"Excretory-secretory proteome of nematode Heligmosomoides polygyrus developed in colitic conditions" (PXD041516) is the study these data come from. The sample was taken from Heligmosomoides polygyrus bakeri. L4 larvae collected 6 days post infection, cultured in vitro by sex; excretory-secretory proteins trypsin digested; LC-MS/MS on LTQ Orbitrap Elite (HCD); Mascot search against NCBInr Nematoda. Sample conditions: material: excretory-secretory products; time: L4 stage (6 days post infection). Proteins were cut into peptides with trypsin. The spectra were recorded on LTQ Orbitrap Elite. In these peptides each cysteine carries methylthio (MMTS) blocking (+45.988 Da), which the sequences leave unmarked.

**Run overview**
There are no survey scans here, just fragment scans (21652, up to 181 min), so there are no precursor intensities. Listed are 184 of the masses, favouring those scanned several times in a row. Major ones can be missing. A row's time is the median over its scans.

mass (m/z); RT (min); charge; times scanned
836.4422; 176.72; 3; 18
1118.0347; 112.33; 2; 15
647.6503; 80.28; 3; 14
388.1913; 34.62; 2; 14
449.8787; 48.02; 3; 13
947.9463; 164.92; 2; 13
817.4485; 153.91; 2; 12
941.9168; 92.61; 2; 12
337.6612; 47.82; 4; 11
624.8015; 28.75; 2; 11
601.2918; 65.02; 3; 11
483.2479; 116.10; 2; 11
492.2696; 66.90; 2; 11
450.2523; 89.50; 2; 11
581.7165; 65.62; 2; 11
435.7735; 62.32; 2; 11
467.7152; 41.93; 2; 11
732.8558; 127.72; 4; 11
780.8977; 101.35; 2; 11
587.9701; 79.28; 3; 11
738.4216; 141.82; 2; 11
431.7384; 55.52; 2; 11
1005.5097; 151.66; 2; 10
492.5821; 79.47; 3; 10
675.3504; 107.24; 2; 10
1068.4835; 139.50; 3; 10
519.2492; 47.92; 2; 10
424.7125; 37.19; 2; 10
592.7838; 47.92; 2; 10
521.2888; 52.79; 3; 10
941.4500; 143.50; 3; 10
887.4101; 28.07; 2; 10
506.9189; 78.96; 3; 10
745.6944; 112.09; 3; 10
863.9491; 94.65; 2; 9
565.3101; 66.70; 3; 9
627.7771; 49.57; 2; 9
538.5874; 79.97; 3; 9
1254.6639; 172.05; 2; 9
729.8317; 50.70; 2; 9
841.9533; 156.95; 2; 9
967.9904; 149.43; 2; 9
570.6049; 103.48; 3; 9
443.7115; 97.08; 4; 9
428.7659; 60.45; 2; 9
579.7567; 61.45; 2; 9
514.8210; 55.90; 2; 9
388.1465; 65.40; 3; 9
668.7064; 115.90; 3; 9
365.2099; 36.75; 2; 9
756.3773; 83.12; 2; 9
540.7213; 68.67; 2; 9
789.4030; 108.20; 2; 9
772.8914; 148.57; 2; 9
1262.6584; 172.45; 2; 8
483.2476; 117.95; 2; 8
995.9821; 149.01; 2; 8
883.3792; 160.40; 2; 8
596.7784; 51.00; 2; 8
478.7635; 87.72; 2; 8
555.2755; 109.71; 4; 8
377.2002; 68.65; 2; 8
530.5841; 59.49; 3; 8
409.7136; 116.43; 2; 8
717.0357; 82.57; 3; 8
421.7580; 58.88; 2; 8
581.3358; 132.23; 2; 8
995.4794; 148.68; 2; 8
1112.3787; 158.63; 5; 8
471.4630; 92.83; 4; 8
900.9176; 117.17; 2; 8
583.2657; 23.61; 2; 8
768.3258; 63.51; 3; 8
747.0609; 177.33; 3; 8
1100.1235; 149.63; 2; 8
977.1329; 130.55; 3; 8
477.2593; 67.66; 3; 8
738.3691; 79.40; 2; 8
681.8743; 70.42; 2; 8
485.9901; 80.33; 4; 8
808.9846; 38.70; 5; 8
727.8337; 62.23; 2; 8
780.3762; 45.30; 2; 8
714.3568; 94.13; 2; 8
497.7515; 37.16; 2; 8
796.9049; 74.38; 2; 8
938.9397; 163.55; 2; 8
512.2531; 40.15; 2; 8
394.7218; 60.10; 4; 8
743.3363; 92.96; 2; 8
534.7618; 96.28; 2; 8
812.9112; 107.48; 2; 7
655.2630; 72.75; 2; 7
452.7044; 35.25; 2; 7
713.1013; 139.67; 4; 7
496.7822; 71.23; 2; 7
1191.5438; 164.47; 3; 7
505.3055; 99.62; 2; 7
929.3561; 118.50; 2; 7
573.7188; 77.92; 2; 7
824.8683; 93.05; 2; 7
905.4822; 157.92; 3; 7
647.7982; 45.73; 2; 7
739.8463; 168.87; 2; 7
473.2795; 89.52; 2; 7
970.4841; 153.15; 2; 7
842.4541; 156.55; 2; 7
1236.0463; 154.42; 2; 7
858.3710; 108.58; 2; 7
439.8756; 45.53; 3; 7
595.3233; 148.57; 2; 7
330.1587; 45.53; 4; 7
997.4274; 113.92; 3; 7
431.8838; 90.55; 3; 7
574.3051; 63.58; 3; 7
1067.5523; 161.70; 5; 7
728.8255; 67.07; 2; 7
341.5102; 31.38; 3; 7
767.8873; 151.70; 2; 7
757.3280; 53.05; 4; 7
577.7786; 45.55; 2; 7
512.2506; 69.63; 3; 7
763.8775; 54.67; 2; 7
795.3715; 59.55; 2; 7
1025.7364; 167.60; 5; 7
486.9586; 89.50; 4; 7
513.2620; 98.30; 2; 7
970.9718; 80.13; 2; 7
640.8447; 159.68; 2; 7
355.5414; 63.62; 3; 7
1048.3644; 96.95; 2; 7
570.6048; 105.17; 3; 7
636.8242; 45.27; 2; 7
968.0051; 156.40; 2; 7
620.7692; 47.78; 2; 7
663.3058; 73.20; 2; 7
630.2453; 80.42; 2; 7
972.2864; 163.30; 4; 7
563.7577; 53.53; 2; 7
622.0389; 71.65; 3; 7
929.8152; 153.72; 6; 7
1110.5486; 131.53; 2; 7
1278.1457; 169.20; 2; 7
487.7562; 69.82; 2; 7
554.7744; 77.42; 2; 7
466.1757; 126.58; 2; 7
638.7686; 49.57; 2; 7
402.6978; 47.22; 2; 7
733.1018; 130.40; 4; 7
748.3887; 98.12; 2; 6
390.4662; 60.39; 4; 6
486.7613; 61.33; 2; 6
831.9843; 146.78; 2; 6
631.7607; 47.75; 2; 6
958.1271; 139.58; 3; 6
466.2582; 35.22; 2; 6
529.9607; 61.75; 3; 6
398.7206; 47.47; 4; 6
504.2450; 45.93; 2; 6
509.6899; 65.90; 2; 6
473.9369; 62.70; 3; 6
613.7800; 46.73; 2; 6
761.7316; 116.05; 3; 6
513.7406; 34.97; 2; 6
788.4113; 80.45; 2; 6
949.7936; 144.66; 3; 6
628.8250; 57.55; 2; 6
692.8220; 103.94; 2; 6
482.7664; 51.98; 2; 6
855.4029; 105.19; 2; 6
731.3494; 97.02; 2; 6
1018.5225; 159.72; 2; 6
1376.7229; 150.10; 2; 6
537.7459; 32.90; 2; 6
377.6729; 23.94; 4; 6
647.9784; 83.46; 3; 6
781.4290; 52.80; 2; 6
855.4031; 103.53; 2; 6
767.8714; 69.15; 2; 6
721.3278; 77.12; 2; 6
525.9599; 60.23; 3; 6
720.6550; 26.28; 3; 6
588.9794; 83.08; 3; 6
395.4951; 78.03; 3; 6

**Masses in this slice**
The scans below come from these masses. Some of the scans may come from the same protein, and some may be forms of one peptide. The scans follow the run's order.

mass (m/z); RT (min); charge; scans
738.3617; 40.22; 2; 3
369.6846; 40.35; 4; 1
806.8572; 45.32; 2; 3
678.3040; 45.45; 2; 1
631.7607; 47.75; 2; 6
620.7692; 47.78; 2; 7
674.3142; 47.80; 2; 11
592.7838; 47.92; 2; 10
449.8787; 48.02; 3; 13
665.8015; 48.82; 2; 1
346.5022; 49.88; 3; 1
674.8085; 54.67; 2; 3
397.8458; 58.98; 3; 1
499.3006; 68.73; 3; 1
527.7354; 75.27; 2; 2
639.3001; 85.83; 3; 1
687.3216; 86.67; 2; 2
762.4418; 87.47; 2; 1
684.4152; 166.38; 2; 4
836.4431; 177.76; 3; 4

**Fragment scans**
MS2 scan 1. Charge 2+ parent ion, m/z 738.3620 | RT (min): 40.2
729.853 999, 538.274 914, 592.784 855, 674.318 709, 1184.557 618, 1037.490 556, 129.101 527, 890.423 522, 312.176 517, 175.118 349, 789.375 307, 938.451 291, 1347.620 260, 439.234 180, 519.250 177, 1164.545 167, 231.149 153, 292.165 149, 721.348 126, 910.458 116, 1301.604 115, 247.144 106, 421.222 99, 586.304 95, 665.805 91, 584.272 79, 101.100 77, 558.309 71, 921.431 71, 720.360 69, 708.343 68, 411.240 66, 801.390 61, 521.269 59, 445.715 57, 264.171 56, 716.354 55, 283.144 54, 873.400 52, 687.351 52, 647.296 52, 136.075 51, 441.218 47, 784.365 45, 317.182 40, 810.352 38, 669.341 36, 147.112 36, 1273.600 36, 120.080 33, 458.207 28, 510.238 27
Fragment ions: imm F (120.08), imm Y (136.08), y(1) (175.12), a(2) (264.17), b(2) (292.17), y(2) (312.18), a(3) (411.24), b(3)-H2O (421.22), b(3) (439.23), y(3) (441.22), y(7)^2 (445.72), internal-YFF (458.21), y(8)-H2O^2 (510.24), y(8)^2 (519.25), y(4) (538.27), a(4) (558.31), y(9)-NH3^2 (584.27), b(4) (586.30), y(9)^2 (592.78), y(10)-NH3^2 (665.81), b(5)-H2O (669.34), y(10)^2 (674.32), b(5) (687.35), parent-NH3^2 (729.85), b(6)-NH3 (784.37), y(6) (789.38), b(6) (801.39), y(7)-NH3 (873.40), y(7) (890.42), a(7) (910.46), b(7)-NH3 (921.43), b(7) (938.45), y(8) (1037.49), b(9) (1164.55), y(9) (1184.56), b(10) (1301.60), y(10) (1347.62)
Candidate sequences:
1. KYFFTNHPEHR 0.99
Source protein: GLOBIN domain-containing protein (HPBE_LOCUS14590, A0A183G0G6)

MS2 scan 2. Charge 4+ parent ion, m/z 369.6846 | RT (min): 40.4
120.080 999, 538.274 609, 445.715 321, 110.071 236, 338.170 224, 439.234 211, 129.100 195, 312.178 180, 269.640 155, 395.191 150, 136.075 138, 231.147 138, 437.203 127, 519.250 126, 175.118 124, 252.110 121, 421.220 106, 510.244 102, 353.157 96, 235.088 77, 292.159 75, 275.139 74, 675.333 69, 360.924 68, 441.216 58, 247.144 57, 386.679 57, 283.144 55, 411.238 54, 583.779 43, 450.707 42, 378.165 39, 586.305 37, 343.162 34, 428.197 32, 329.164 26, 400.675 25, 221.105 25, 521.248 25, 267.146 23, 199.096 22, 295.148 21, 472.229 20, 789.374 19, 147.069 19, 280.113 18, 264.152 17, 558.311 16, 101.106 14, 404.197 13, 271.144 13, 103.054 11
Same neutral mass as scan 1, in a different charge state and at about the same time. The peaks in common include that scan's b(4), y(1), y(2), y(3), y(4), y(6), y(7)^2 and y(8)^2.
Fragment ions: a(1) (101.11), imm H (110.07), imm F (120.08), imm Y (136.08), y(1) (175.12), internal-NH (252.11), y(4)^2 (269.64), b(2)-NH3 (275.14), y(2)-NH3 (295.15), y(2) (312.18), y(5)-H2O^2 (329.16), y(5)^2 (338.17), internal-TNH (353.16), y(6)-NH3^2 (386.68), y(6)^2 (395.19), a(3) (411.24), b(3)-H2O (421.22), y(7)-NH3^2 (437.20), b(3) (439.23), y(3) (441.22), y(7)^2 (445.72), y(8)-H2O^2 (510.24), y(8)^2 (519.25), y(4)-NH3 (521.25), y(4) (538.27), a(4) (558.31), y(9)-H2O^2 (583.78), b(4) (586.31), y(5) (675.33), y(6) (789.37)
Candidate sequences:
1. KYFFTNHPEHR 0.99
Source protein: GLOBIN domain-containing protein (HPBE_LOCUS14590, A0A183G0G6)

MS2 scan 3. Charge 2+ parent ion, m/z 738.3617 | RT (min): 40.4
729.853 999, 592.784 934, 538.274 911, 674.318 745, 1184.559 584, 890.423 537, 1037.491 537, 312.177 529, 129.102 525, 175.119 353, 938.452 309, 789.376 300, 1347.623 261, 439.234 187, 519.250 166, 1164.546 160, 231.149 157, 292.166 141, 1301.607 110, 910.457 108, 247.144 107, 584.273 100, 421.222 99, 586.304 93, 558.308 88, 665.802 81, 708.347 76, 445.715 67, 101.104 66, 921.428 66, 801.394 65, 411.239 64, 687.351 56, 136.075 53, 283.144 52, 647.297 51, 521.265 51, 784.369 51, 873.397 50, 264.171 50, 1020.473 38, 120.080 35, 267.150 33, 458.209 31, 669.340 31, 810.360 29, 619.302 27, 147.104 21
Same neutral mass as scan 2, at another charge and at about the same time. Recurring here: that scan's b(3), b(4), y(1), y(2), y(4), y(6), y(7)^2 and y(8)^2.
Fragment ions: imm F (120.08), imm Y (136.08), y(1) (175.12), a(2) (264.17), b(2) (292.17), y(2) (312.18), a(3) (411.24), b(3)-H2O (421.22), b(3) (439.23), y(7)^2 (445.72), internal-YFF (458.21), y(8)^2 (519.25), y(4) (538.27), a(4) (558.31), y(9)-NH3^2 (584.27), b(4) (586.30), y(9)^2 (592.78), y(10)-NH3^2 (665.80), b(5)-H2O (669.34), y(10)^2 (674.32), b(5) (687.35), parent-NH3^2 (729.85), b(6)-NH3 (784.37), y(6) (789.38), b(6) (801.39), y(7)-NH3 (873.40), y(7) (890.42), a(7) (910.46), b(7)-NH3 (921.43), b(7) (938.45), y(8)-NH3 (1020.47), y(8) (1037.49), b(9) (1164.55), y(9) (1184.56), b(10) (1301.61), y(10) (1347.62)
Candidate sequences:
1. KYFFTNHPEHR 0.99
Source protein: GLOBIN domain-containing protein (HPBE_LOCUS14590, A0A183G0G6)

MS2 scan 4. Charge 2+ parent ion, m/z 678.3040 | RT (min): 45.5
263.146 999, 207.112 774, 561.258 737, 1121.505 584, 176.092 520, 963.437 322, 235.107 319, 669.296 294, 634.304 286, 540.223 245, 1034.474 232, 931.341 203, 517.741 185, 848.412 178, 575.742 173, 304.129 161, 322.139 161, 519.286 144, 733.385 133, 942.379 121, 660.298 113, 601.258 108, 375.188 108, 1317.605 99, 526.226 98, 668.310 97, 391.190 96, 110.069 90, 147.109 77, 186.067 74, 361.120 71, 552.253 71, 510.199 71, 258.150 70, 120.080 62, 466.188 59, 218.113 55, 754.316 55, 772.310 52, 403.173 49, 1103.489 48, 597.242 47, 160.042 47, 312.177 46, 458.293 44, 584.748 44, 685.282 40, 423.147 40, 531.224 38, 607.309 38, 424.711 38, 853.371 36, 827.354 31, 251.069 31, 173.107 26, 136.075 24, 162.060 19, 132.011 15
Fragment ions: imm F (120.08), a(2) (207.11), b(2) (235.11), b(3)-H2O (304.13), b(3) (322.14), y(3) (391.19), y(7)^2 (424.71), y(9)^2 (517.74), y(4) (519.29), y(10)-H2O^2 (552.25), y(10)^2 (561.26), parent-H2O^2 (669.30), y(6) (733.39), y(7) (848.41), y(8) (963.44), y(9) (1034.47), y(10)-H2O (1103.49), y(10) (1121.51)
Candidate sequences:
1. SFSADDVDKSER 0.99
Source protein: GLOBIN domain-containing protein (HPBE_LOCUS14590, A0A183G0G6)

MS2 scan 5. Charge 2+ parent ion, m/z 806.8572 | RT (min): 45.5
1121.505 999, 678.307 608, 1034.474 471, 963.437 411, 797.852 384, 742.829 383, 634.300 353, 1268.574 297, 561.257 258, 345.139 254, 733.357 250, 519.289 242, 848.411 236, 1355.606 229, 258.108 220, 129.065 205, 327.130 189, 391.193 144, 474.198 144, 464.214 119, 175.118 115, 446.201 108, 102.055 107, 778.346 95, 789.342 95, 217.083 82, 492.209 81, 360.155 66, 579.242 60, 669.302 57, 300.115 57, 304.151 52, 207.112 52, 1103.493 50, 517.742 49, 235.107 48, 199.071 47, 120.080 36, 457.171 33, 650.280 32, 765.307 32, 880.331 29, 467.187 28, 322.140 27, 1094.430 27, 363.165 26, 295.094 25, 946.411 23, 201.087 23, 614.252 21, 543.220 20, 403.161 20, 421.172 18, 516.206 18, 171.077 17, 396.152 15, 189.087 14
Against scan 4, this peptide measures about 257.11 Da heavier. The peaks in common include that scan's y(3), y(4), y(7), y(8), y(9), y(9)^2, y(10) and y(10)^2. Moved by the same mass: that scan's b(2) to 492.21 (b(5) here), b(3) to 579.24 (b(6) here).
Fragment ions: imm E (102.06), imm F (120.08), b(2) (129.07), y(1) (175.12), internal-ES-CO (189.09), internal-ES-H2O (199.07), internal-AE (201.09), internal-SF-CO (207.11), internal-ES (217.08), internal-SF (235.11), b(3) (258.11), internal-SFS (322.14), b(4)-H2O (327.13), b(4) (345.14), y(3) (391.19), internal-FSAD (421.17), a(5) (464.21), b(5)-H2O (474.20), b(5) (492.21), y(9)^2 (517.74), y(4) (519.29), y(10)^2 (561.26), b(6) (579.24), b(7) (650.28), y(12)-H2O^2 (669.30), y(12)^2 (678.31), y(13)^2 (742.83), b(8) (765.31), y(14)^2 (778.35), parent-H2O^2 (797.85), y(7) (848.41), b(9) (880.33), y(8)-NH3 (946.41), y(8) (963.44), y(9) (1034.47), b(11) (1094.43), y(10)-H2O (1103.49), y(10) (1121.51), y(11) (1268.57), y(12) (1355.61)
Candidate sequences:
1. GAESFSADDVDKSER 0.99
Source protein: GLOBIN domain-containing protein (HPBE_LOCUS14590, A0A183G0G6)

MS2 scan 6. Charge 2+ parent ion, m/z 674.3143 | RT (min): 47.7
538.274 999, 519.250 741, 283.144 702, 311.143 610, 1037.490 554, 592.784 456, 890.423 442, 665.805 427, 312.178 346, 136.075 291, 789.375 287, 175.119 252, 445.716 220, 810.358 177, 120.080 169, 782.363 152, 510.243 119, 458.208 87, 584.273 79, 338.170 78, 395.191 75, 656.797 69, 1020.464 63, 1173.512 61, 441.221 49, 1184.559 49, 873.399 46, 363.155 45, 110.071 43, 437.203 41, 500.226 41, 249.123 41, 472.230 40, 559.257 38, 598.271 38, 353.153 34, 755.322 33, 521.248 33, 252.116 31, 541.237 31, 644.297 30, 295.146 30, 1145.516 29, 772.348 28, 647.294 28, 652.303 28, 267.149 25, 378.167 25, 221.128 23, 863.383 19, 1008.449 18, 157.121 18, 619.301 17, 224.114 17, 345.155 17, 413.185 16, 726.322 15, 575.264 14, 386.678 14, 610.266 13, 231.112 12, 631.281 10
Relative to scan 3, this peptide measures about 128.09 Da lighter. Recurring here: scan 3's y(4), y(6), y(7), y(7)^2, y(8), y(8)^2, y(9) and y(9)^2. Moved by the same mass: that scan's b(3) to 311.14 (b(2) here), b(4) to 458.21 (b(3) here), b(5) to 559.26 (b(4) here), b(7) to 810.36 (b(6) here), b(10) to 1173.51 (b(9) here).
Fragment ions: imm H (110.07), imm F (120.08), imm Y (136.08), y(1) (175.12), internal-FT-CO (221.13), internal-FT-H2O (231.11), internal-FT (249.12), internal-FF-CO (267.15), a(2) (283.14), internal-FF (295.15), b(2) (311.14), y(2) (312.18), y(5)^2 (338.17), y(6)-NH3^2 (386.68), y(6)^2 (395.19), y(7)-NH3^2 (437.20), y(3) (441.22), y(7)^2 (445.72), b(3) (458.21), internal-FTNH (500.23), y(8)-H2O^2 (510.24), y(8)^2 (519.25), y(4)-NH3 (521.25), y(4) (538.27), b(4) (559.26), y(9)-NH3^2 (584.27), y(9)^2 (592.78), parent-NH3^2 (665.81), y(6)-NH3 (772.35), a(6) (782.36), y(6) (789.38), b(6) (810.36), y(7)-NH3 (873.40), y(7) (890.42), y(8)-NH3 (1020.46), y(8) (1037.49), a(9) (1145.52), b(9) (1173.51), y(9) (1184.56)
Candidate sequences:
1. YFFTNHPEHR 0.99
Source protein: GLOBIN domain-containing protein (HPBE_LOCUS14590, A0A183G0G6)

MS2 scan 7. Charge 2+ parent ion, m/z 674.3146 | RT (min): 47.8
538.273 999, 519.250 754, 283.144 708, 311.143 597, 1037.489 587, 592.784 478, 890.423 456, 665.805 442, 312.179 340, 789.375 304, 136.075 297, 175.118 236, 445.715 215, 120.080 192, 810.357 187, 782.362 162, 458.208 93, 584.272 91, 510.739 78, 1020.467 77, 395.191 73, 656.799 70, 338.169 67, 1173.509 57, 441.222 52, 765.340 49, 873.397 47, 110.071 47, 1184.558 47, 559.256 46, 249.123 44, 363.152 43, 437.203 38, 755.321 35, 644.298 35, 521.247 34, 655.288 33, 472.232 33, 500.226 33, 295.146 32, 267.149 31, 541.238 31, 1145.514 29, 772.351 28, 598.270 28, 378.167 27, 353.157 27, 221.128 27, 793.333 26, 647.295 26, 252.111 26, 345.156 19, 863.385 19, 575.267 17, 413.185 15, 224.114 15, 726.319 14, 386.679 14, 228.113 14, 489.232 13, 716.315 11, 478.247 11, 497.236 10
The same precursor as scan 6 and at about the same time. Recurring here: scan 6's y(6), y(6)^2, y(7), y(7)^2, y(8), y(8)^2, y(9) and y(9)^2.
Fragment ions: imm H (110.07), imm F (120.08), imm Y (136.08), y(1) (175.12), internal-FT-CO (221.13), internal-NH-CO (224.11), internal-FT (249.12), internal-NH (252.11), internal-FF-CO (267.15), a(2) (283.14), internal-FF (295.15), b(2) (311.14), y(2) (312.18), y(5)^2 (338.17), internal-TNH (353.16), y(6)-NH3^2 (386.68), y(6)^2 (395.19), y(7)-NH3^2 (437.20), y(3) (441.22), y(7)^2 (445.72), b(3) (458.21), internal-FTNH (500.23), y(8)-NH3^2 (510.74), y(8)^2 (519.25), y(4)-NH3 (521.25), y(4) (538.27), b(4) (559.26), y(9)-NH3^2 (584.27), y(9)^2 (592.78), b(5)-H2O (655.29), parent-NH3^2 (665.81), y(6)-NH3 (772.35), a(6) (782.36), y(6) (789.38), b(6)-NH3 (793.33), b(6) (810.36), y(7)-NH3 (873.40), y(7) (890.42), y(8)-NH3 (1020.47), y(8) (1037.49), a(9) (1145.51), b(9) (1173.51), y(9) (1184.56)
Candidate sequences:
1. YFFTNHPEHR 0.99
Source protein: GLOBIN domain-containing protein (HPBE_LOCUS14590, A0A183G0G6)

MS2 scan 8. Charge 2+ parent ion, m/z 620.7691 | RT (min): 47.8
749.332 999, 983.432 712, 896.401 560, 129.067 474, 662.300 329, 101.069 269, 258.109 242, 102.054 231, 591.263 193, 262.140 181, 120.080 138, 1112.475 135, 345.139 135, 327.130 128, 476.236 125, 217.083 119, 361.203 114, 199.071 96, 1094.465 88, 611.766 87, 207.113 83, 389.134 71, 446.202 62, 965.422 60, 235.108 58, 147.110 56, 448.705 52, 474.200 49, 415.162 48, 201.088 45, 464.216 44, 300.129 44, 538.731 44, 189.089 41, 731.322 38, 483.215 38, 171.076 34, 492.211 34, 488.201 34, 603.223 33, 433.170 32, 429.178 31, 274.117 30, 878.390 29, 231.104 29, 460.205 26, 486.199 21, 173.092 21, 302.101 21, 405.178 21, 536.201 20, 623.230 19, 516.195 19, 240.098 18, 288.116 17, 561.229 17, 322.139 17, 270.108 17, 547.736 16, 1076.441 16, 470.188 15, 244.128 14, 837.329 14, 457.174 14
Against scan 5, the neutral mass is about 372.18 Da lighter. Shared peaks include scan 5's b(2), b(3), b(4) and b(5). Moved by the same mass: that scan's y(7) to 476.24 (y(4) here), y(8) to 591.26 (y(5) here), y(9) to 662.30 (y(6) here), y(10) to 749.33 (y(7) here), y(11) to 896.40 (y(8) here).
Fragment ions: a(2) (101.07), imm E (102.05), imm F (120.08), b(2) (129.07), internal-AE-CO (173.09), internal-ES-CO (189.09), internal-ES-H2O (199.07), internal-AE (201.09), internal-SF-CO (207.11), internal-ES (217.08), internal-SF (235.11), b(3)-H2O (240.10), y(2)-H2O (244.13), b(3) (258.11), y(2) (262.14), internal-ADD (302.10), internal-SFS (322.14), b(4)-H2O (327.13), b(4) (345.14), y(8)^2 (448.71), a(5) (464.22), b(5)-H2O (474.20), y(4) (476.24), y(9)-H2O^2 (483.22), b(5) (492.21), y(10)-H2O^2 (547.74), b(6)-H2O (561.23), y(5) (591.26), parent-H2O^2 (611.77), y(6) (662.30), y(7)-H2O (731.32), y(7) (749.33), y(8)-H2O (878.39), y(8) (896.40), y(9)-H2O (965.42), y(9) (983.43), y(10)-H2O (1094.47), y(10) (1112.48)
Candidate sequences:
1. GAESFSADDVDK 0.99
Source protein: GLOBIN domain-containing protein (HPBE_LOCUS14590, A0A183G0G6)

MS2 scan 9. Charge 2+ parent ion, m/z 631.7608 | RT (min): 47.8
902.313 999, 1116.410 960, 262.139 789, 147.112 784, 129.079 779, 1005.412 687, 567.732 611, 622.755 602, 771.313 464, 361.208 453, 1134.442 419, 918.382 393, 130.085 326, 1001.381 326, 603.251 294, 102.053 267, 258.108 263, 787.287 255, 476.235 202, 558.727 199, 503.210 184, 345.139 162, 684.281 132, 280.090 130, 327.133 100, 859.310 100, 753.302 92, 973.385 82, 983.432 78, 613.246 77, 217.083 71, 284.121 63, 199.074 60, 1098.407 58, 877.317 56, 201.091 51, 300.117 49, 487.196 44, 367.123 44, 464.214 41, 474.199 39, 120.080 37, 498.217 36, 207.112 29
Relative to scan 8, the neutral mass is about 21.98 Da heavier. Shared peaks include that scan's b(3), b(4), y(2) and y(4). Moved by the same mass: scan 8's y(5) to 613.25, y(6) to 684.28, y(7) to 771.31, y(8) to 918.38, y(9) to 1005.41.
Fragment ions: imm F (120.08), y(1)-NH3 (130.09), y(1) (147.11), internal-ES (217.08), b(3) (258.11), y(2) (262.14), b(4)-H2O (327.13), b(4) (345.14), y(3) (361.21), b(5)-H2O (474.20), y(4) (476.24), y(9)^2 (503.21), y(10)-H2O^2 (558.73), y(10)^2 (567.73), y(11)^2 (603.25), y(5) (613.25), parent-H2O^2 (622.76), y(6) (684.28), y(7)-H2O (753.30), y(7) (771.31), b(8) (787.29), b(9) (902.31), y(8) (918.38), a(10) (973.39), b(10) (1001.38), y(9) (1005.41), b(11)-H2O (1098.41), b(11) (1116.41)
Candidate sequences:
1. GAESFSADDVDK plus a sodium ion in place of a proton (+21.982 Da), site not determined 0.90
Source protein: GLOBIN domain-containing protein (HPBE_LOCUS14590, A0A183G0G6)

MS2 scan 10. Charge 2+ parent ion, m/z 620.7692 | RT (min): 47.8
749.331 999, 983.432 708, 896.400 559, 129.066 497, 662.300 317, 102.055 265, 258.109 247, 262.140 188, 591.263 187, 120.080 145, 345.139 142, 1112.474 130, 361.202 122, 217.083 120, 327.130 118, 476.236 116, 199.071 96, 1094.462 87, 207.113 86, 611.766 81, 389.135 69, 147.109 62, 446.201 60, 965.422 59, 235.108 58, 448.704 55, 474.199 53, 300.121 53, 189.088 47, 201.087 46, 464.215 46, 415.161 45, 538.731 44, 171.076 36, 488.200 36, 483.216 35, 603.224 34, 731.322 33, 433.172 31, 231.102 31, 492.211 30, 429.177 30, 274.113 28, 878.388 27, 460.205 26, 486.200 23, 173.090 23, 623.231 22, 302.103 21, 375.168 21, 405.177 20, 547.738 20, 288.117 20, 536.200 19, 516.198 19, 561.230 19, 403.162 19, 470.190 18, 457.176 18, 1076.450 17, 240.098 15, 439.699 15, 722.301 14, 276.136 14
Same precursor as scan 8 and at about the same time. Shared peaks include that scan's y(4), y(5), y(6), y(7), y(8), y(8)^2, y(9) and y(10).
Fragment ions: imm E (102.06), imm F (120.08), b(2) (129.07), internal-AE-CO (173.09), internal-ES-CO (189.09), internal-ES-H2O (199.07), internal-AE (201.09), internal-SF-CO (207.11), internal-ES (217.08), internal-SF (235.11), b(3)-H2O (240.10), b(3) (258.11), y(2) (262.14), internal-AES (288.12), b(4)-H2O (327.13), b(4) (345.14), y(7)^2 (375.17), y(8)-H2O^2 (439.70), y(8)^2 (448.70), a(5) (464.22), b(5)-H2O (474.20), y(4) (476.24), y(9)-H2O^2 (483.22), b(5) (492.21), y(10)-H2O^2 (547.74), b(6)-H2O (561.23), y(5) (591.26), parent-H2O^2 (611.77), y(6) (662.30), y(7)-H2O (731.32), y(7) (749.33), y(8)-H2O (878.39), y(8) (896.40), y(9)-H2O (965.42), y(9) (983.43), y(10)-H2O (1094.46), y(10) (1112.47)
Candidate sequences:
1. GAESFSADDVDK 0.99
Source protein: GLOBIN domain-containing protein (HPBE_LOCUS14590, A0A183G0G6)

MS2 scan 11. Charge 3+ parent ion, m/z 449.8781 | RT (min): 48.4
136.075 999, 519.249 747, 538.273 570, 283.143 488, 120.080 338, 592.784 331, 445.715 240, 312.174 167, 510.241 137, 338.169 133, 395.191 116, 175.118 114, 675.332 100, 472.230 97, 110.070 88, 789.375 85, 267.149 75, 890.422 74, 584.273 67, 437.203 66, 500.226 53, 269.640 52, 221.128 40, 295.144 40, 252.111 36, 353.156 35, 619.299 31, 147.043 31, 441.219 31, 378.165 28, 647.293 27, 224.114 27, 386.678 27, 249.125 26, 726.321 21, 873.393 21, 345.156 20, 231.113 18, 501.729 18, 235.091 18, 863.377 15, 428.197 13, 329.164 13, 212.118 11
Same neutral mass as scan 6, at another charge. Recurring here: that scan's y(4), y(5)^2, y(6), y(6)^2, y(7), y(7)^2, y(8)^2 and y(9)^2.
Fragment ions: imm H (110.07), imm F (120.08), imm Y (136.08), y(1) (175.12), internal-FT-CO (221.13), internal-NH-CO (224.11), internal-FT-H2O (231.11), internal-FT (249.13), internal-NH (252.11), internal-FF-CO (267.15), y(4)^2 (269.64), a(2) (283.14), internal-FF (295.14), y(2) (312.17), y(5)-H2O^2 (329.16), y(5)^2 (338.17), internal-TNH (353.16), y(6)-NH3^2 (386.68), y(6)^2 (395.19), y(7)-NH3^2 (437.20), y(3) (441.22), y(7)^2 (445.72), internal-FTNH (500.23), y(8)-H2O^2 (510.24), y(8)^2 (519.25), y(4) (538.27), y(9)-NH3^2 (584.27), y(9)^2 (592.78), y(5) (675.33), y(6) (789.38), y(7)-NH3 (873.39), y(7) (890.42)
Candidate sequences:
1. YFFTNHPEHR 0.99
Source protein: GLOBIN domain-containing protein (HPBE_LOCUS14590, A0A183G0G6)

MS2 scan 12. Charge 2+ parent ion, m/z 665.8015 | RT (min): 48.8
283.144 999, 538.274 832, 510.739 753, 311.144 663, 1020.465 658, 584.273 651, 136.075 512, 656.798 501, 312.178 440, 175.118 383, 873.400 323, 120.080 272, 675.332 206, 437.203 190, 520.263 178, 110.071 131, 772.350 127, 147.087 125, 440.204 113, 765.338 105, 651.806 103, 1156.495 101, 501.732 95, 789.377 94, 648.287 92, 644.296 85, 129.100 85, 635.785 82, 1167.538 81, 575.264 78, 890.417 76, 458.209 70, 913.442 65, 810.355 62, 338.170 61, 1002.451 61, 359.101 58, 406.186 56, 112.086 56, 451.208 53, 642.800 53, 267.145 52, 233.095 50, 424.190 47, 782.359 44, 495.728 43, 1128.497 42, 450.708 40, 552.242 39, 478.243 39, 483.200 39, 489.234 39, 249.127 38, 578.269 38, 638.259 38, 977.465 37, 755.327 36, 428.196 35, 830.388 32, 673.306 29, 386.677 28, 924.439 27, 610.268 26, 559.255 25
Compared with scan 11, this peptide measures about 17.02 Da lighter. Recurring here: that scan's y(1), y(2), y(4), y(5) and y(5)^2. Moved by the same mass, divided by the ion's charge: that scan's y(6) to 772.35, y(6)^2 to 386.68, y(7) to 873.40, y(7)^2 to 437.20, y(8)^2 to 510.74.
Fragment ions: imm H (110.07), imm R-NH3 (112.09), imm F (120.08), imm Y (136.08), y(1) (175.12), a(2) (283.14), b(2) (311.14), y(2) (312.18), y(5)^2 (338.17), y(6)^2 (386.68), y(3)-NH3 (424.19), y(7)-H2O^2 (428.20), y(7)^2 (437.20), b(3) (458.21), internal-FTN(-17.03)H (483.20), y(8)-H2O^2 (501.73), y(8)^2 (510.74), y(4)-H2O (520.26), y(4) (538.27), b(4) (559.26), y(9)-H2O^2 (575.26), y(9)^2 (584.27), b(5)-H2O (638.26), parent-H2O^2 (656.80), y(5) (675.33), y(6)-NH3 (755.33), y(6) (772.35), y(7) (873.40), y(8)-H2O (1002.45), y(8) (1020.47), a(9) (1128.50), b(9) (1156.50), y(9) (1167.54)
Candidate sequences:
1. YFFTN(-17.03)HPEHR 0.75
Source protein: GLOBIN domain-containing protein (HPBE_LOCUS14590, A0A183G0G6), if the peptide is right

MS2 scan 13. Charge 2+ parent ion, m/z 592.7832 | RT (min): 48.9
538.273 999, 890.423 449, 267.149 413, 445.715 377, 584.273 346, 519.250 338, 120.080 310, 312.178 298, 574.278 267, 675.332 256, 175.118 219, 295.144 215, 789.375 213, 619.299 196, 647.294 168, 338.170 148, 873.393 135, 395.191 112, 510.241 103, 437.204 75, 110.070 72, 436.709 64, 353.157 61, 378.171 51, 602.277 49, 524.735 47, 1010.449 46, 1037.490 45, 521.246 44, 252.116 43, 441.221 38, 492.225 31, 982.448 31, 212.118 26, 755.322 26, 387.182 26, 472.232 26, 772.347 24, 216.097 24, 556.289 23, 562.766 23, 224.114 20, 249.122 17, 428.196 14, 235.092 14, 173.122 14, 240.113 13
Compared with scan 11, this peptide measures about 163.06 Da lighter. The peaks in common include scan 11's y(4), y(5), y(5)^2, y(6), y(6)^2, y(7), y(7)^2 and y(8)^2.
Fragment ions: imm H (110.07), imm F (120.08), y(1) (175.12), internal-TN (216.10), internal-FT (249.12), a(2) (267.15), b(2) (295.14), y(2) (312.18), y(5)^2 (338.17), internal-TNH (353.16), y(6)^2 (395.19), b(7)-H2O^2 (428.20), y(7)-H2O^2 (436.71), y(3) (441.22), y(7)^2 (445.72), b(4)-H2O (492.23), y(8)^2 (519.25), y(4)-NH3 (521.25), y(4) (538.27), parent-NH3^2 (584.27), a(5) (619.30), b(5) (647.29), y(5) (675.33), y(6)-NH3 (772.35), y(6) (789.38), b(7) (873.39), y(7) (890.42), a(8) (982.45), b(8) (1010.45), y(8) (1037.49)
Candidate sequences:
1. FFTNHPEHR 0.99
Source protein: GLOBIN domain-containing protein (HPBE_LOCUS14590, A0A183G0G6)

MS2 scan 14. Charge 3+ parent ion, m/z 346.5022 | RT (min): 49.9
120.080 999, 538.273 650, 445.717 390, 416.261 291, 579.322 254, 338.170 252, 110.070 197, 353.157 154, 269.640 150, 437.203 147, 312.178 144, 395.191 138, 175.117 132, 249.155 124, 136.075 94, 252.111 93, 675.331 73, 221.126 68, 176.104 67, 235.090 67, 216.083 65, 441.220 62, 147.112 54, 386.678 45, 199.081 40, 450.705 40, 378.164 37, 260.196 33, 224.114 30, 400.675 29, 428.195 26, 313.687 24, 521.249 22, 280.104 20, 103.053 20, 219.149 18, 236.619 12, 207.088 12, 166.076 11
Relative to scan 13, the neutral mass is about 147.07 Da lighter. The peaks in common include that scan's y(1), y(2), y(3), y(4), y(5), y(5)^2, y(6)^2 and y(7)^2.
Fragment ions: imm H (110.07), imm F (120.08), y(1) (175.12), a(2) (221.13), internal-NH-CO (224.11), internal-NH (252.11), y(4)^2 (269.64), y(2) (312.18), y(5)^2 (338.17), internal-TNH (353.16), y(6)-NH3^2 (386.68), y(6)^2 (395.19), y(7)-NH3^2 (437.20), y(3) (441.22), y(7)^2 (445.72), y(4)-NH3 (521.25), y(4) (538.27), y(5) (675.33)
Candidate sequences:
1. FTNHPEHR 0.99
Source protein: GLOBIN domain-containing protein (HPBE_LOCUS14590, A0A183G0G6)

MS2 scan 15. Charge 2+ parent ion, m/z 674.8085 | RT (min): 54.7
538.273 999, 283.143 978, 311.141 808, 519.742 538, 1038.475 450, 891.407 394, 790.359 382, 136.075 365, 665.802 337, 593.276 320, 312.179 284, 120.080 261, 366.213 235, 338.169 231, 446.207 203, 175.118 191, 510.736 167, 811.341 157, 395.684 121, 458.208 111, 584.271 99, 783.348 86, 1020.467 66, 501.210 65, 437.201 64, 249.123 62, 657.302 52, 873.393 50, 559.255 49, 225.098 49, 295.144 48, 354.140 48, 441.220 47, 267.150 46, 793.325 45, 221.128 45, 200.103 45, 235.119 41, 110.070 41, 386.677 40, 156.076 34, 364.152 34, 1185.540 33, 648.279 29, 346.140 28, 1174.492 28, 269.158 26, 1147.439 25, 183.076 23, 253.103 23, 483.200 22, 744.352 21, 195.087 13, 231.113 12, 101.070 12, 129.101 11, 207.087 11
Against scan 7, this peptide measures about 0.99 Da heavier. The peaks in common include scan 7's b(2), b(3), b(4), y(1), y(2), y(3), y(4) and y(5)^2. Moved by the same mass, divided by the ion's charge: that scan's b(6) to 811.34, b(9) to 1174.49, y(6) to 790.36, y(6)^2 to 395.68, y(7) to 891.41.
Fragment ions: imm H (110.07), imm F (120.08), imm Y (136.08), y(1) (175.12), internal-FT-CO (221.13), internal-FT-H2O (231.11), internal-HP (235.12), internal-FT (249.12), internal-FF-CO (267.15), a(2) (283.14), internal-FF (295.14), b(2) (311.14), y(2) (312.18), y(5)^2 (338.17), internal-FTN(+0.98)-H2O (346.14), internal-TN(+0.98)H (354.14), internal-FTN(+0.98) (364.15), y(6)-H2O^2 (386.68), y(6)^2 (395.68), y(7)-H2O^2 (437.20), y(3) (441.22), y(7)^2 (446.21), b(3) (458.21), internal-FTN(+0.98)H (501.21), y(8)-H2O^2 (510.74), y(8)^2 (519.74), y(4) (538.27), b(4) (559.26), y(9)-H2O^2 (584.27), y(9)^2 (593.28), parent-H2O^2 (665.80), a(6) (783.35), y(6) (790.36), b(6)-H2O (793.33), b(6) (811.34), y(7)-H2O (873.39), y(7) (891.41), y(8)-H2O (1020.47), y(8) (1038.48), b(9) (1174.49), y(9) (1185.54)
Candidate sequences:
1. YFFTN(+0.98)HPEHR 0.99
Source protein: GLOBIN domain-containing protein (HPBE_LOCUS14590, A0A183G0G6)

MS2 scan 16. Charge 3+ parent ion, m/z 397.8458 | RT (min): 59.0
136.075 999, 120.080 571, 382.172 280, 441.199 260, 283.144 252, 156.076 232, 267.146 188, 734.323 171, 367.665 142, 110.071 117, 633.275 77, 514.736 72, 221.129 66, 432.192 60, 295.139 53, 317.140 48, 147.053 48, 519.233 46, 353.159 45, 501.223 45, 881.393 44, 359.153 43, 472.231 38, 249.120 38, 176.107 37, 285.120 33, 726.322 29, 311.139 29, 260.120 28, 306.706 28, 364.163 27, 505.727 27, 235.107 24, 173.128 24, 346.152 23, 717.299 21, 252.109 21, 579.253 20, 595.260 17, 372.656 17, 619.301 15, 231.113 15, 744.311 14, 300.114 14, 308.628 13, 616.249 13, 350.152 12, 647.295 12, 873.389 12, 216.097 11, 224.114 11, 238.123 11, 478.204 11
Compared with scan 11, the neutral mass is about 156.10 Da lighter. Moved by the same mass, divided by the ion's charge: scan 11's y(2) to 156.08 (y(1) here), y(3) to 285.12 (y(2) here), y(4) to 382.17 (y(3) here), y(5) to 519.23 (y(4) here), y(5)^2 to 260.12 (y(4)^2 here).
Fragment ions: imm H (110.07), imm F (120.08), imm Y (136.08), y(1) (156.08), internal-TN (216.10), internal-NH-CO (224.11), internal-NH (252.11), y(4)^2 (260.12), a(2) (283.14), y(2) (285.12), y(5)-NH3^2 (308.63), b(2) (311.14), y(5)^2 (317.14), internal-TNH (353.16), y(6)-NH3^2 (359.15), y(3)-H2O (364.16), y(6)^2 (367.67), y(3) (382.17), y(7)-H2O^2 (432.19), y(7)^2 (441.20), internal-NHPE (478.20), y(4)-H2O (501.22), y(8)-H2O^2 (505.73), y(8)^2 (514.74), y(4) (519.23), y(5)-NH3 (616.25), y(5) (633.28), y(6)-NH3 (717.30), y(6) (734.32), y(7) (881.39)
Candidate sequences:
1. YFFTNHPEH 0.99
Source protein: GLOBIN domain-containing protein (HPBE_LOCUS14590, A0A183G0G6)

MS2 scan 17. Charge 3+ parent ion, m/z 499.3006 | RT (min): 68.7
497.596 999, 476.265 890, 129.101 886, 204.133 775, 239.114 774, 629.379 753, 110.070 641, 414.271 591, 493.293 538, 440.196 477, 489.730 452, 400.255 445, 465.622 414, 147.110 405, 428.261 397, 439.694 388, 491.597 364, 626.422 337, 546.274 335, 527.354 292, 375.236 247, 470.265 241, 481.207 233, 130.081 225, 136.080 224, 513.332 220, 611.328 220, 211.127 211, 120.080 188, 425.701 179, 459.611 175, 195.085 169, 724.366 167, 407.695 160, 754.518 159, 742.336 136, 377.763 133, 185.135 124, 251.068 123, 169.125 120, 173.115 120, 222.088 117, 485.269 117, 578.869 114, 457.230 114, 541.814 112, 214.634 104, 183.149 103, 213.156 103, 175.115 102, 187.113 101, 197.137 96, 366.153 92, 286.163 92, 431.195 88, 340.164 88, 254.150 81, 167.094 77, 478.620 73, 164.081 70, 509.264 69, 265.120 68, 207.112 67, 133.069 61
Fragment ions: imm H (110.07), y(1)-H2O (129.10), y(1) (147.11), y(2) (204.13), b(2) (239.11), b(3) (340.16), y(7)^2 (377.76), y(4) (414.27), b(9)-H2O^2 (476.27), b(9)^2 (485.27), parent-H2O^3 (493.29), y(5) (527.35), b(10)^2 (541.81), y(11)^2 (578.87), y(6) (626.42), b(7)-H2O (724.37), y(7) (754.52)
Candidate sequences:
1. THTTTSLKVLPLGK 0.95
Source protein: GLOBIN domain-containing protein (HPBE_LOCUS14590, A0A183G0G6)

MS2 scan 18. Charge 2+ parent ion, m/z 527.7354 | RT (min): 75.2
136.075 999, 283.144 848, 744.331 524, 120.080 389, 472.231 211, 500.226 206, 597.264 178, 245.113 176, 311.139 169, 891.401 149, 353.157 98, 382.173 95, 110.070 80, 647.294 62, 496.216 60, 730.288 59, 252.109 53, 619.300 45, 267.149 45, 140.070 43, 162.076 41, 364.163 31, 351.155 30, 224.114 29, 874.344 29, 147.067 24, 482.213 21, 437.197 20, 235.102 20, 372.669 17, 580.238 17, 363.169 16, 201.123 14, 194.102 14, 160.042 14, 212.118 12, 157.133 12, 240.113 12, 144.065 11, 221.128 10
Compared with scan 16, the neutral mass is about 137.06 Da lighter. The peaks in common include that scan's b(2). Shifted by that mass: that scan's y(3) to 245.11 (y(2) here), y(4) to 382.17 (y(3) here), y(5) to 496.22 (y(4) here), y(6) to 597.26 (y(5) here), y(7) to 744.33 (y(6) here).
Fragment ions: imm H (110.07), imm F (120.08), imm Y (136.08), internal-NH-CO (224.11), y(2) (245.11), internal-NH (252.11), a(2) (283.14), b(2) (311.14), internal-TNH (353.16), internal-FTN (363.17), y(3)-H2O (364.16), y(6)^2 (372.67), y(3) (382.17), y(7)-H2O^2 (437.20), y(4) (496.22), internal-FTNH (500.23), y(5)-NH3 (580.24), y(5) (597.26), y(6) (744.33), y(7) (891.40)
Candidate sequences:
1. YFFTNHPE 0.99
Source protein: GLOBIN domain-containing protein (HPBE_LOCUS14590, A0A183G0G6)

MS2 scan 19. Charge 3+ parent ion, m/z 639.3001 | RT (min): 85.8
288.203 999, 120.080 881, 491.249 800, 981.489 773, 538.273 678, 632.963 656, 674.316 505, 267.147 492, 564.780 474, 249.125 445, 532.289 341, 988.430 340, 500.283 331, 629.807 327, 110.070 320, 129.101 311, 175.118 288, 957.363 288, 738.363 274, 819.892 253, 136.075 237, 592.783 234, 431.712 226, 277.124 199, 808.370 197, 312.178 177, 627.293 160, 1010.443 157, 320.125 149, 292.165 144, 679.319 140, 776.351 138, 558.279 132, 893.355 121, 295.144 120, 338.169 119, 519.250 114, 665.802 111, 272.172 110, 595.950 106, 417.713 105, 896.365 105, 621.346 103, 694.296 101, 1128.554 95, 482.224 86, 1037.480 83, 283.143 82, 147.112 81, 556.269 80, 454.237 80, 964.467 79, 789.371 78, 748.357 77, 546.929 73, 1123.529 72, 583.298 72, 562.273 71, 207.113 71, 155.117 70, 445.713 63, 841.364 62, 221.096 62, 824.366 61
Fragment ions: imm H (110.07), imm F (120.08), imm Y (136.08), y(1) (175.12), a(2) (249.13), y(2) (312.18), y(5)^2 (338.17), y(7)^2 (445.71), y(8)^2 (519.25), y(4) (538.27), y(12)^3 (546.93), y(9)^2 (592.78), y(13)^3 (595.95), parent-H2O^3 (632.96), y(10)-NH3^2 (665.80), y(10)^2 (674.32), y(11)^2 (738.36), y(6) (789.37), y(12)^2 (819.89), y(8) (1037.48)
Candidate sequences:
1. EFYKYFFTNHPEHR at M+1 0.99
Source protein: GLOBIN domain-containing protein (HPBE_LOCUS14590, A0A183G0G6)

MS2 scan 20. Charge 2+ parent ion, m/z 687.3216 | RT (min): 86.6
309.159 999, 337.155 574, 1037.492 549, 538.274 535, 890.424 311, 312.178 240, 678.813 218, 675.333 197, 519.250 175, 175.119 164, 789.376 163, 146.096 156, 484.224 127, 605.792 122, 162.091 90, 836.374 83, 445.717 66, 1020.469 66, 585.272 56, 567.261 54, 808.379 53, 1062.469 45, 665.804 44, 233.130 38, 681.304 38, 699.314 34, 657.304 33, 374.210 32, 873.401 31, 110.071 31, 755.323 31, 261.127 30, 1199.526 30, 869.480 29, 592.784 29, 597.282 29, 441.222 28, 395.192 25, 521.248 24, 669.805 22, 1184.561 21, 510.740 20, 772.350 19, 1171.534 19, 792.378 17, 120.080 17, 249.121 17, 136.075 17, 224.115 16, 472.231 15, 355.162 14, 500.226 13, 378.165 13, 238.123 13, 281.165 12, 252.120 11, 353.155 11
Against scan 7, this peptide measures about 26.01 Da heavier. Shared peaks include scan 7's y(6), y(6)^2, y(7), y(7)^2, y(8), y(8)^2, y(9) and y(9)^2. Shifted by that mass: that scan's b(2) to 337.16, b(3) to 484.22, b(4) to 585.27, b(6) to 836.37, b(9) to 1199.53.
Fragment ions: imm H (110.07), imm F (120.08), imm Y (136.08), a(1) (162.09), y(1) (175.12), internal-FT (249.12), a(2) (309.16), y(2) (312.18), b(2) (337.16), internal-TNH (353.16), y(6)^2 (395.19), y(3) (441.22), y(7)^2 (445.72), b(3) (484.22), internal-FTNH (500.23), y(8)-NH3^2 (510.74), y(8)^2 (519.25), y(4)-NH3 (521.25), y(4) (538.27), b(4)-H2O (567.26), b(4) (585.27), y(9)^2 (592.78), y(5) (675.33), parent-NH3^2 (678.81), b(5)-H2O (681.30), b(5) (699.31), y(6)-NH3 (772.35), y(6) (789.38), a(6) (808.38), b(6) (836.37), y(7)-NH3 (873.40), y(7) (890.42), y(8)-NH3 (1020.47), y(8) (1037.49), b(8) (1062.47), a(9) (1171.53), y(9) (1184.56), b(9) (1199.53)
Candidate sequences:
1. (+26.02)-YFFTNHPEHR 0.90
Source protein: GLOBIN domain-containing protein (HPBE_LOCUS14590, A0A183G0G6)

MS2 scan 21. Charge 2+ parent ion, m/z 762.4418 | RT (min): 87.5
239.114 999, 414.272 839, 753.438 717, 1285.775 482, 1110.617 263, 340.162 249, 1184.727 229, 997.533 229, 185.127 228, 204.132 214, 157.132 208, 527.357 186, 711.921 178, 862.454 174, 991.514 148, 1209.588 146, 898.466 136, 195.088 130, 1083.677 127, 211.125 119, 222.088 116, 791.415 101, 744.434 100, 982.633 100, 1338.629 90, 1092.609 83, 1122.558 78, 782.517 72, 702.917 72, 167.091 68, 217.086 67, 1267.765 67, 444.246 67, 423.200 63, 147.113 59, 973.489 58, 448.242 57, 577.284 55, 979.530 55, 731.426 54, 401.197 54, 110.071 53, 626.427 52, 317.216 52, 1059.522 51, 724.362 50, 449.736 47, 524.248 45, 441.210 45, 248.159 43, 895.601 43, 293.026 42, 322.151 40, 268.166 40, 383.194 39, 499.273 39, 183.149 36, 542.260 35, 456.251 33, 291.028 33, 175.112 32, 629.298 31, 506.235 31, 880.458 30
Compared with scan 17, this peptide measures about 27.99 Da heavier. Recurring here: that scan's b(2), b(3), y(1), y(2), y(4), y(5) and y(6). Moved by the same mass, divided by the ion's charge: that scan's b(9)^2 to 499.27, y(7) to 782.52.
Fragment ions: imm H (110.07), y(1) (147.11), y(2) (204.13), b(2) (239.11), internal-PLG (268.17), y(3) (317.22), b(3)-H2O (322.15), b(3) (340.16), y(4) (414.27), b(4)-H2O (423.20), b(4) (441.21), b(8)^2 (449.74), b(9)^2 (499.27), b(5)-H2O (524.25), y(5) (527.36), b(5) (542.26), y(6) (626.43), y(13)-H2O^2 (702.92), y(13)^2 (711.92), b(7)-H2O (724.36), parent-H2O^2 (753.44), y(7) (782.52), b(8)-H2O (880.46), y(8) (895.60), b(8) (898.47), b(9)-H2O (979.53), y(9) (982.63), b(9) (997.53), y(10) (1083.68), b(10)-H2O (1092.61), b(10) (1110.62), y(11) (1184.73), y(12)-H2O (1267.77), y(12) (1285.78)
Candidate sequences:
1. THTTTSLK(+27.99)VLPLGK 0.90
Source protein: GLOBIN domain-containing protein (HPBE_LOCUS14590, A0A183G0G6)

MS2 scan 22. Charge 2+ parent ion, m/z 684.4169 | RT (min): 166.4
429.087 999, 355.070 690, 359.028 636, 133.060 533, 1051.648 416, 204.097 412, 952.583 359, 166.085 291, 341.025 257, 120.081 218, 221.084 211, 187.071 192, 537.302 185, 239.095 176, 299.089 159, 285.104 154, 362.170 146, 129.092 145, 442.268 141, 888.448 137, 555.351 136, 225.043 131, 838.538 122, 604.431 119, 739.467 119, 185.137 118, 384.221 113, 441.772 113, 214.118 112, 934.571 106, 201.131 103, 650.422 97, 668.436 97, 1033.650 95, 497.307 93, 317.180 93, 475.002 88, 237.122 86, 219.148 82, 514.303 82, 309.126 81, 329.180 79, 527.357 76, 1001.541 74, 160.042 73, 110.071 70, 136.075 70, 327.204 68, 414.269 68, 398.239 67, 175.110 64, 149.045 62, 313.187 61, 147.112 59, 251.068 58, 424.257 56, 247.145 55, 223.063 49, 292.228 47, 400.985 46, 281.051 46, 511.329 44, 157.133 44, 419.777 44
Fragment ions: y(1) (133.06), y(2)-NH3 (187.07), y(2) (204.10), internal-VNV (313.19), y(3) (317.18), internal-NVL (327.20), b(4) (329.18), internal-AVNV (384.22), y(4)-H2O (398.24), a(5) (414.27), b(5)-H2O (424.26), b(5) (442.27), a(6) (527.36), b(6) (555.35), b(7)-H2O (650.42), b(7) (668.44), b(8) (739.47), b(9) (838.54), b(10)-H2O (934.57), b(10) (952.58), b(11)-H2O (1033.65), b(11) (1051.65)
Candidate sequences:
1. LGTGLLLAVNVLAN 0.99
Source protein: GLOBIN domain-containing protein (HPBE_LOCUS14590, A0A183G0G6)

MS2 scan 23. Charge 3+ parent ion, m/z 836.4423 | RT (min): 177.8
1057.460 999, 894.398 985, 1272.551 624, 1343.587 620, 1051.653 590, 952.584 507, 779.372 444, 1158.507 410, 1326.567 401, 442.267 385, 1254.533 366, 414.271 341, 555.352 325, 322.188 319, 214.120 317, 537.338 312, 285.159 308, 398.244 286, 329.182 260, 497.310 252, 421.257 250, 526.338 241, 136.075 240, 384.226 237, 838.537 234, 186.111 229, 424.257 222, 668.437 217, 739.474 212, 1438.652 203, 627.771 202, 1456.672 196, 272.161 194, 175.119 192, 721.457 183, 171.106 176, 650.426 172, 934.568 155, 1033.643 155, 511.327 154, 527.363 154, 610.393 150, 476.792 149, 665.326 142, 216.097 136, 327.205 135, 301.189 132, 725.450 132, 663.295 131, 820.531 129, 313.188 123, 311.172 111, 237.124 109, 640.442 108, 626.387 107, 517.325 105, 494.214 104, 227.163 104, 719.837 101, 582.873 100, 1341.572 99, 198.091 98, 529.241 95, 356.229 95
Against scan 22, this peptide measures about 1139.49 Da heavier. The peaks in common include scan 22's b(4), b(5), b(6), b(7), b(8), b(9), b(10) and b(11). Moved by the same mass: that scan's y(1) to 1272.55 (y(10) here), y(2) to 1343.59 (y(11) here), y(3) to 1456.67 (y(12) here).
Fragment ions: imm Y (136.08), y(1) (175.12), internal-VN (214.12), internal-NT (216.10), b(3) (272.16), a(4) (301.19), b(4)-H2O (311.17), internal-VNV (313.19), y(2) (322.19), internal-NVL (327.21), b(4) (329.18), internal-AVNV (384.23), a(5) (414.27), y(3) (421.26), b(5)-H2O (424.26), b(5) (442.27), b(6)-H2O (537.34), b(6) (555.35), y(10)-H2O^2 (627.77), a(7) (640.44), b(7)-H2O (650.43), y(11)-H2O^2 (663.30), y(5) (665.33), b(7) (668.44), y(12)-H2O^2 (719.84), b(8)-H2O (721.46), b(8) (739.47), y(6) (779.37), b(9)-H2O (820.53), b(9) (838.54), y(7) (894.40), b(10)-H2O (934.57), b(10) (952.58), b(11)-H2O (1033.64), b(11) (1051.65), y(8) (1057.46), y(9) (1158.51), y(10)-H2O (1254.53), y(10) (1272.55), y(11)-NH3 (1326.57), y(11) (1343.59), y(12)-H2O (1438.65), y(12) (1456.67)
Candidate sequences:
1. LGTGLLLAVNVLANTYDNEDVFR 0.99
Source protein: GLOBIN domain-containing protein (HPBE_LOCUS14590, A0A183G0G6)

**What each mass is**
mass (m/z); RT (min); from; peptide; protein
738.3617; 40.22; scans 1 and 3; KYFFTNHPEHR; GLOBIN domain-containing protein (A0A183G0G6)
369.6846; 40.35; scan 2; KYFFTNHPEHR; GLOBIN domain-containing protein (A0A183G0G6)
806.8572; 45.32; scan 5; GAESFSADDVDKSER; GLOBIN domain-containing protein (A0A183G0G6)
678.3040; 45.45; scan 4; SFSADDVDKSER; GLOBIN domain-containing protein (A0A183G0G6)
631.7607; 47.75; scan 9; GAESFSADDVDK with a sodium ion in place of a proton (+21.982 Da) (unlocalised); GLOBIN domain-containing protein (A0A183G0G6)
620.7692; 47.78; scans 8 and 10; GAESFSADDVDK; GLOBIN domain-containing protein (A0A183G0G6)
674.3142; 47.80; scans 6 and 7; YFFTNHPEHR; GLOBIN domain-containing protein (A0A183G0G6)
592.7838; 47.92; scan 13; FFTNHPEHR; GLOBIN domain-containing protein (A0A183G0G6)
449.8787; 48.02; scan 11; YFFTNHPEHR; GLOBIN domain-containing protein (A0A183G0G6)
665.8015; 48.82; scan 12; YFFTN(-17.03)HPEHR (uncertain); GLOBIN domain-containing protein (A0A183G0G6), if the peptide is right
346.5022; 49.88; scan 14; FTNHPEHR; GLOBIN domain-containing protein (A0A183G0G6)
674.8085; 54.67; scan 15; YFFTN(+0.98)HPEHR; GLOBIN domain-containing protein (A0A183G0G6)
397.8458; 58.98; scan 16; YFFTNHPEH; GLOBIN domain-containing protein (A0A183G0G6)
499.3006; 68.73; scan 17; THTTTSLKVLPLGK; GLOBIN domain-containing protein (A0A183G0G6)
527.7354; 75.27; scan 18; YFFTNHPE; GLOBIN domain-containing protein (A0A183G0G6)
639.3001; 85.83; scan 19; EFYKYFFTNHPEHR at M+1; GLOBIN domain-containing protein (A0A183G0G6)
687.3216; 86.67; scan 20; (+26.02)-YFFTNHPEHR; GLOBIN domain-containing protein (A0A183G0G6)
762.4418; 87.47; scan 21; THTTTSLK(+27.99)VLPLGK; GLOBIN domain-containing protein (A0A183G0G6)
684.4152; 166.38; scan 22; LGTGLLLAVNVLAN; GLOBIN domain-containing protein (A0A183G0G6)
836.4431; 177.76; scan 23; LGTGLLLAVNVLANTYDNEDVFR; GLOBIN domain-containing protein (A0A183G0G6)

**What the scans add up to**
- Scans 1, 2, 3, 4, 5, 6, 7, 8, 9, 10, 11, 13, 14, 15, 16, 17, 18, 19, 20, 21, 22 and 23: 13 peptides of GLOBIN domain-containing protein (HPBE_LOCUS14590, A0A183G0G6). These scans cover residues 26-39, 49-62, 67-81 and 85-107 of its 176 residues. Scan 12 may belong here too.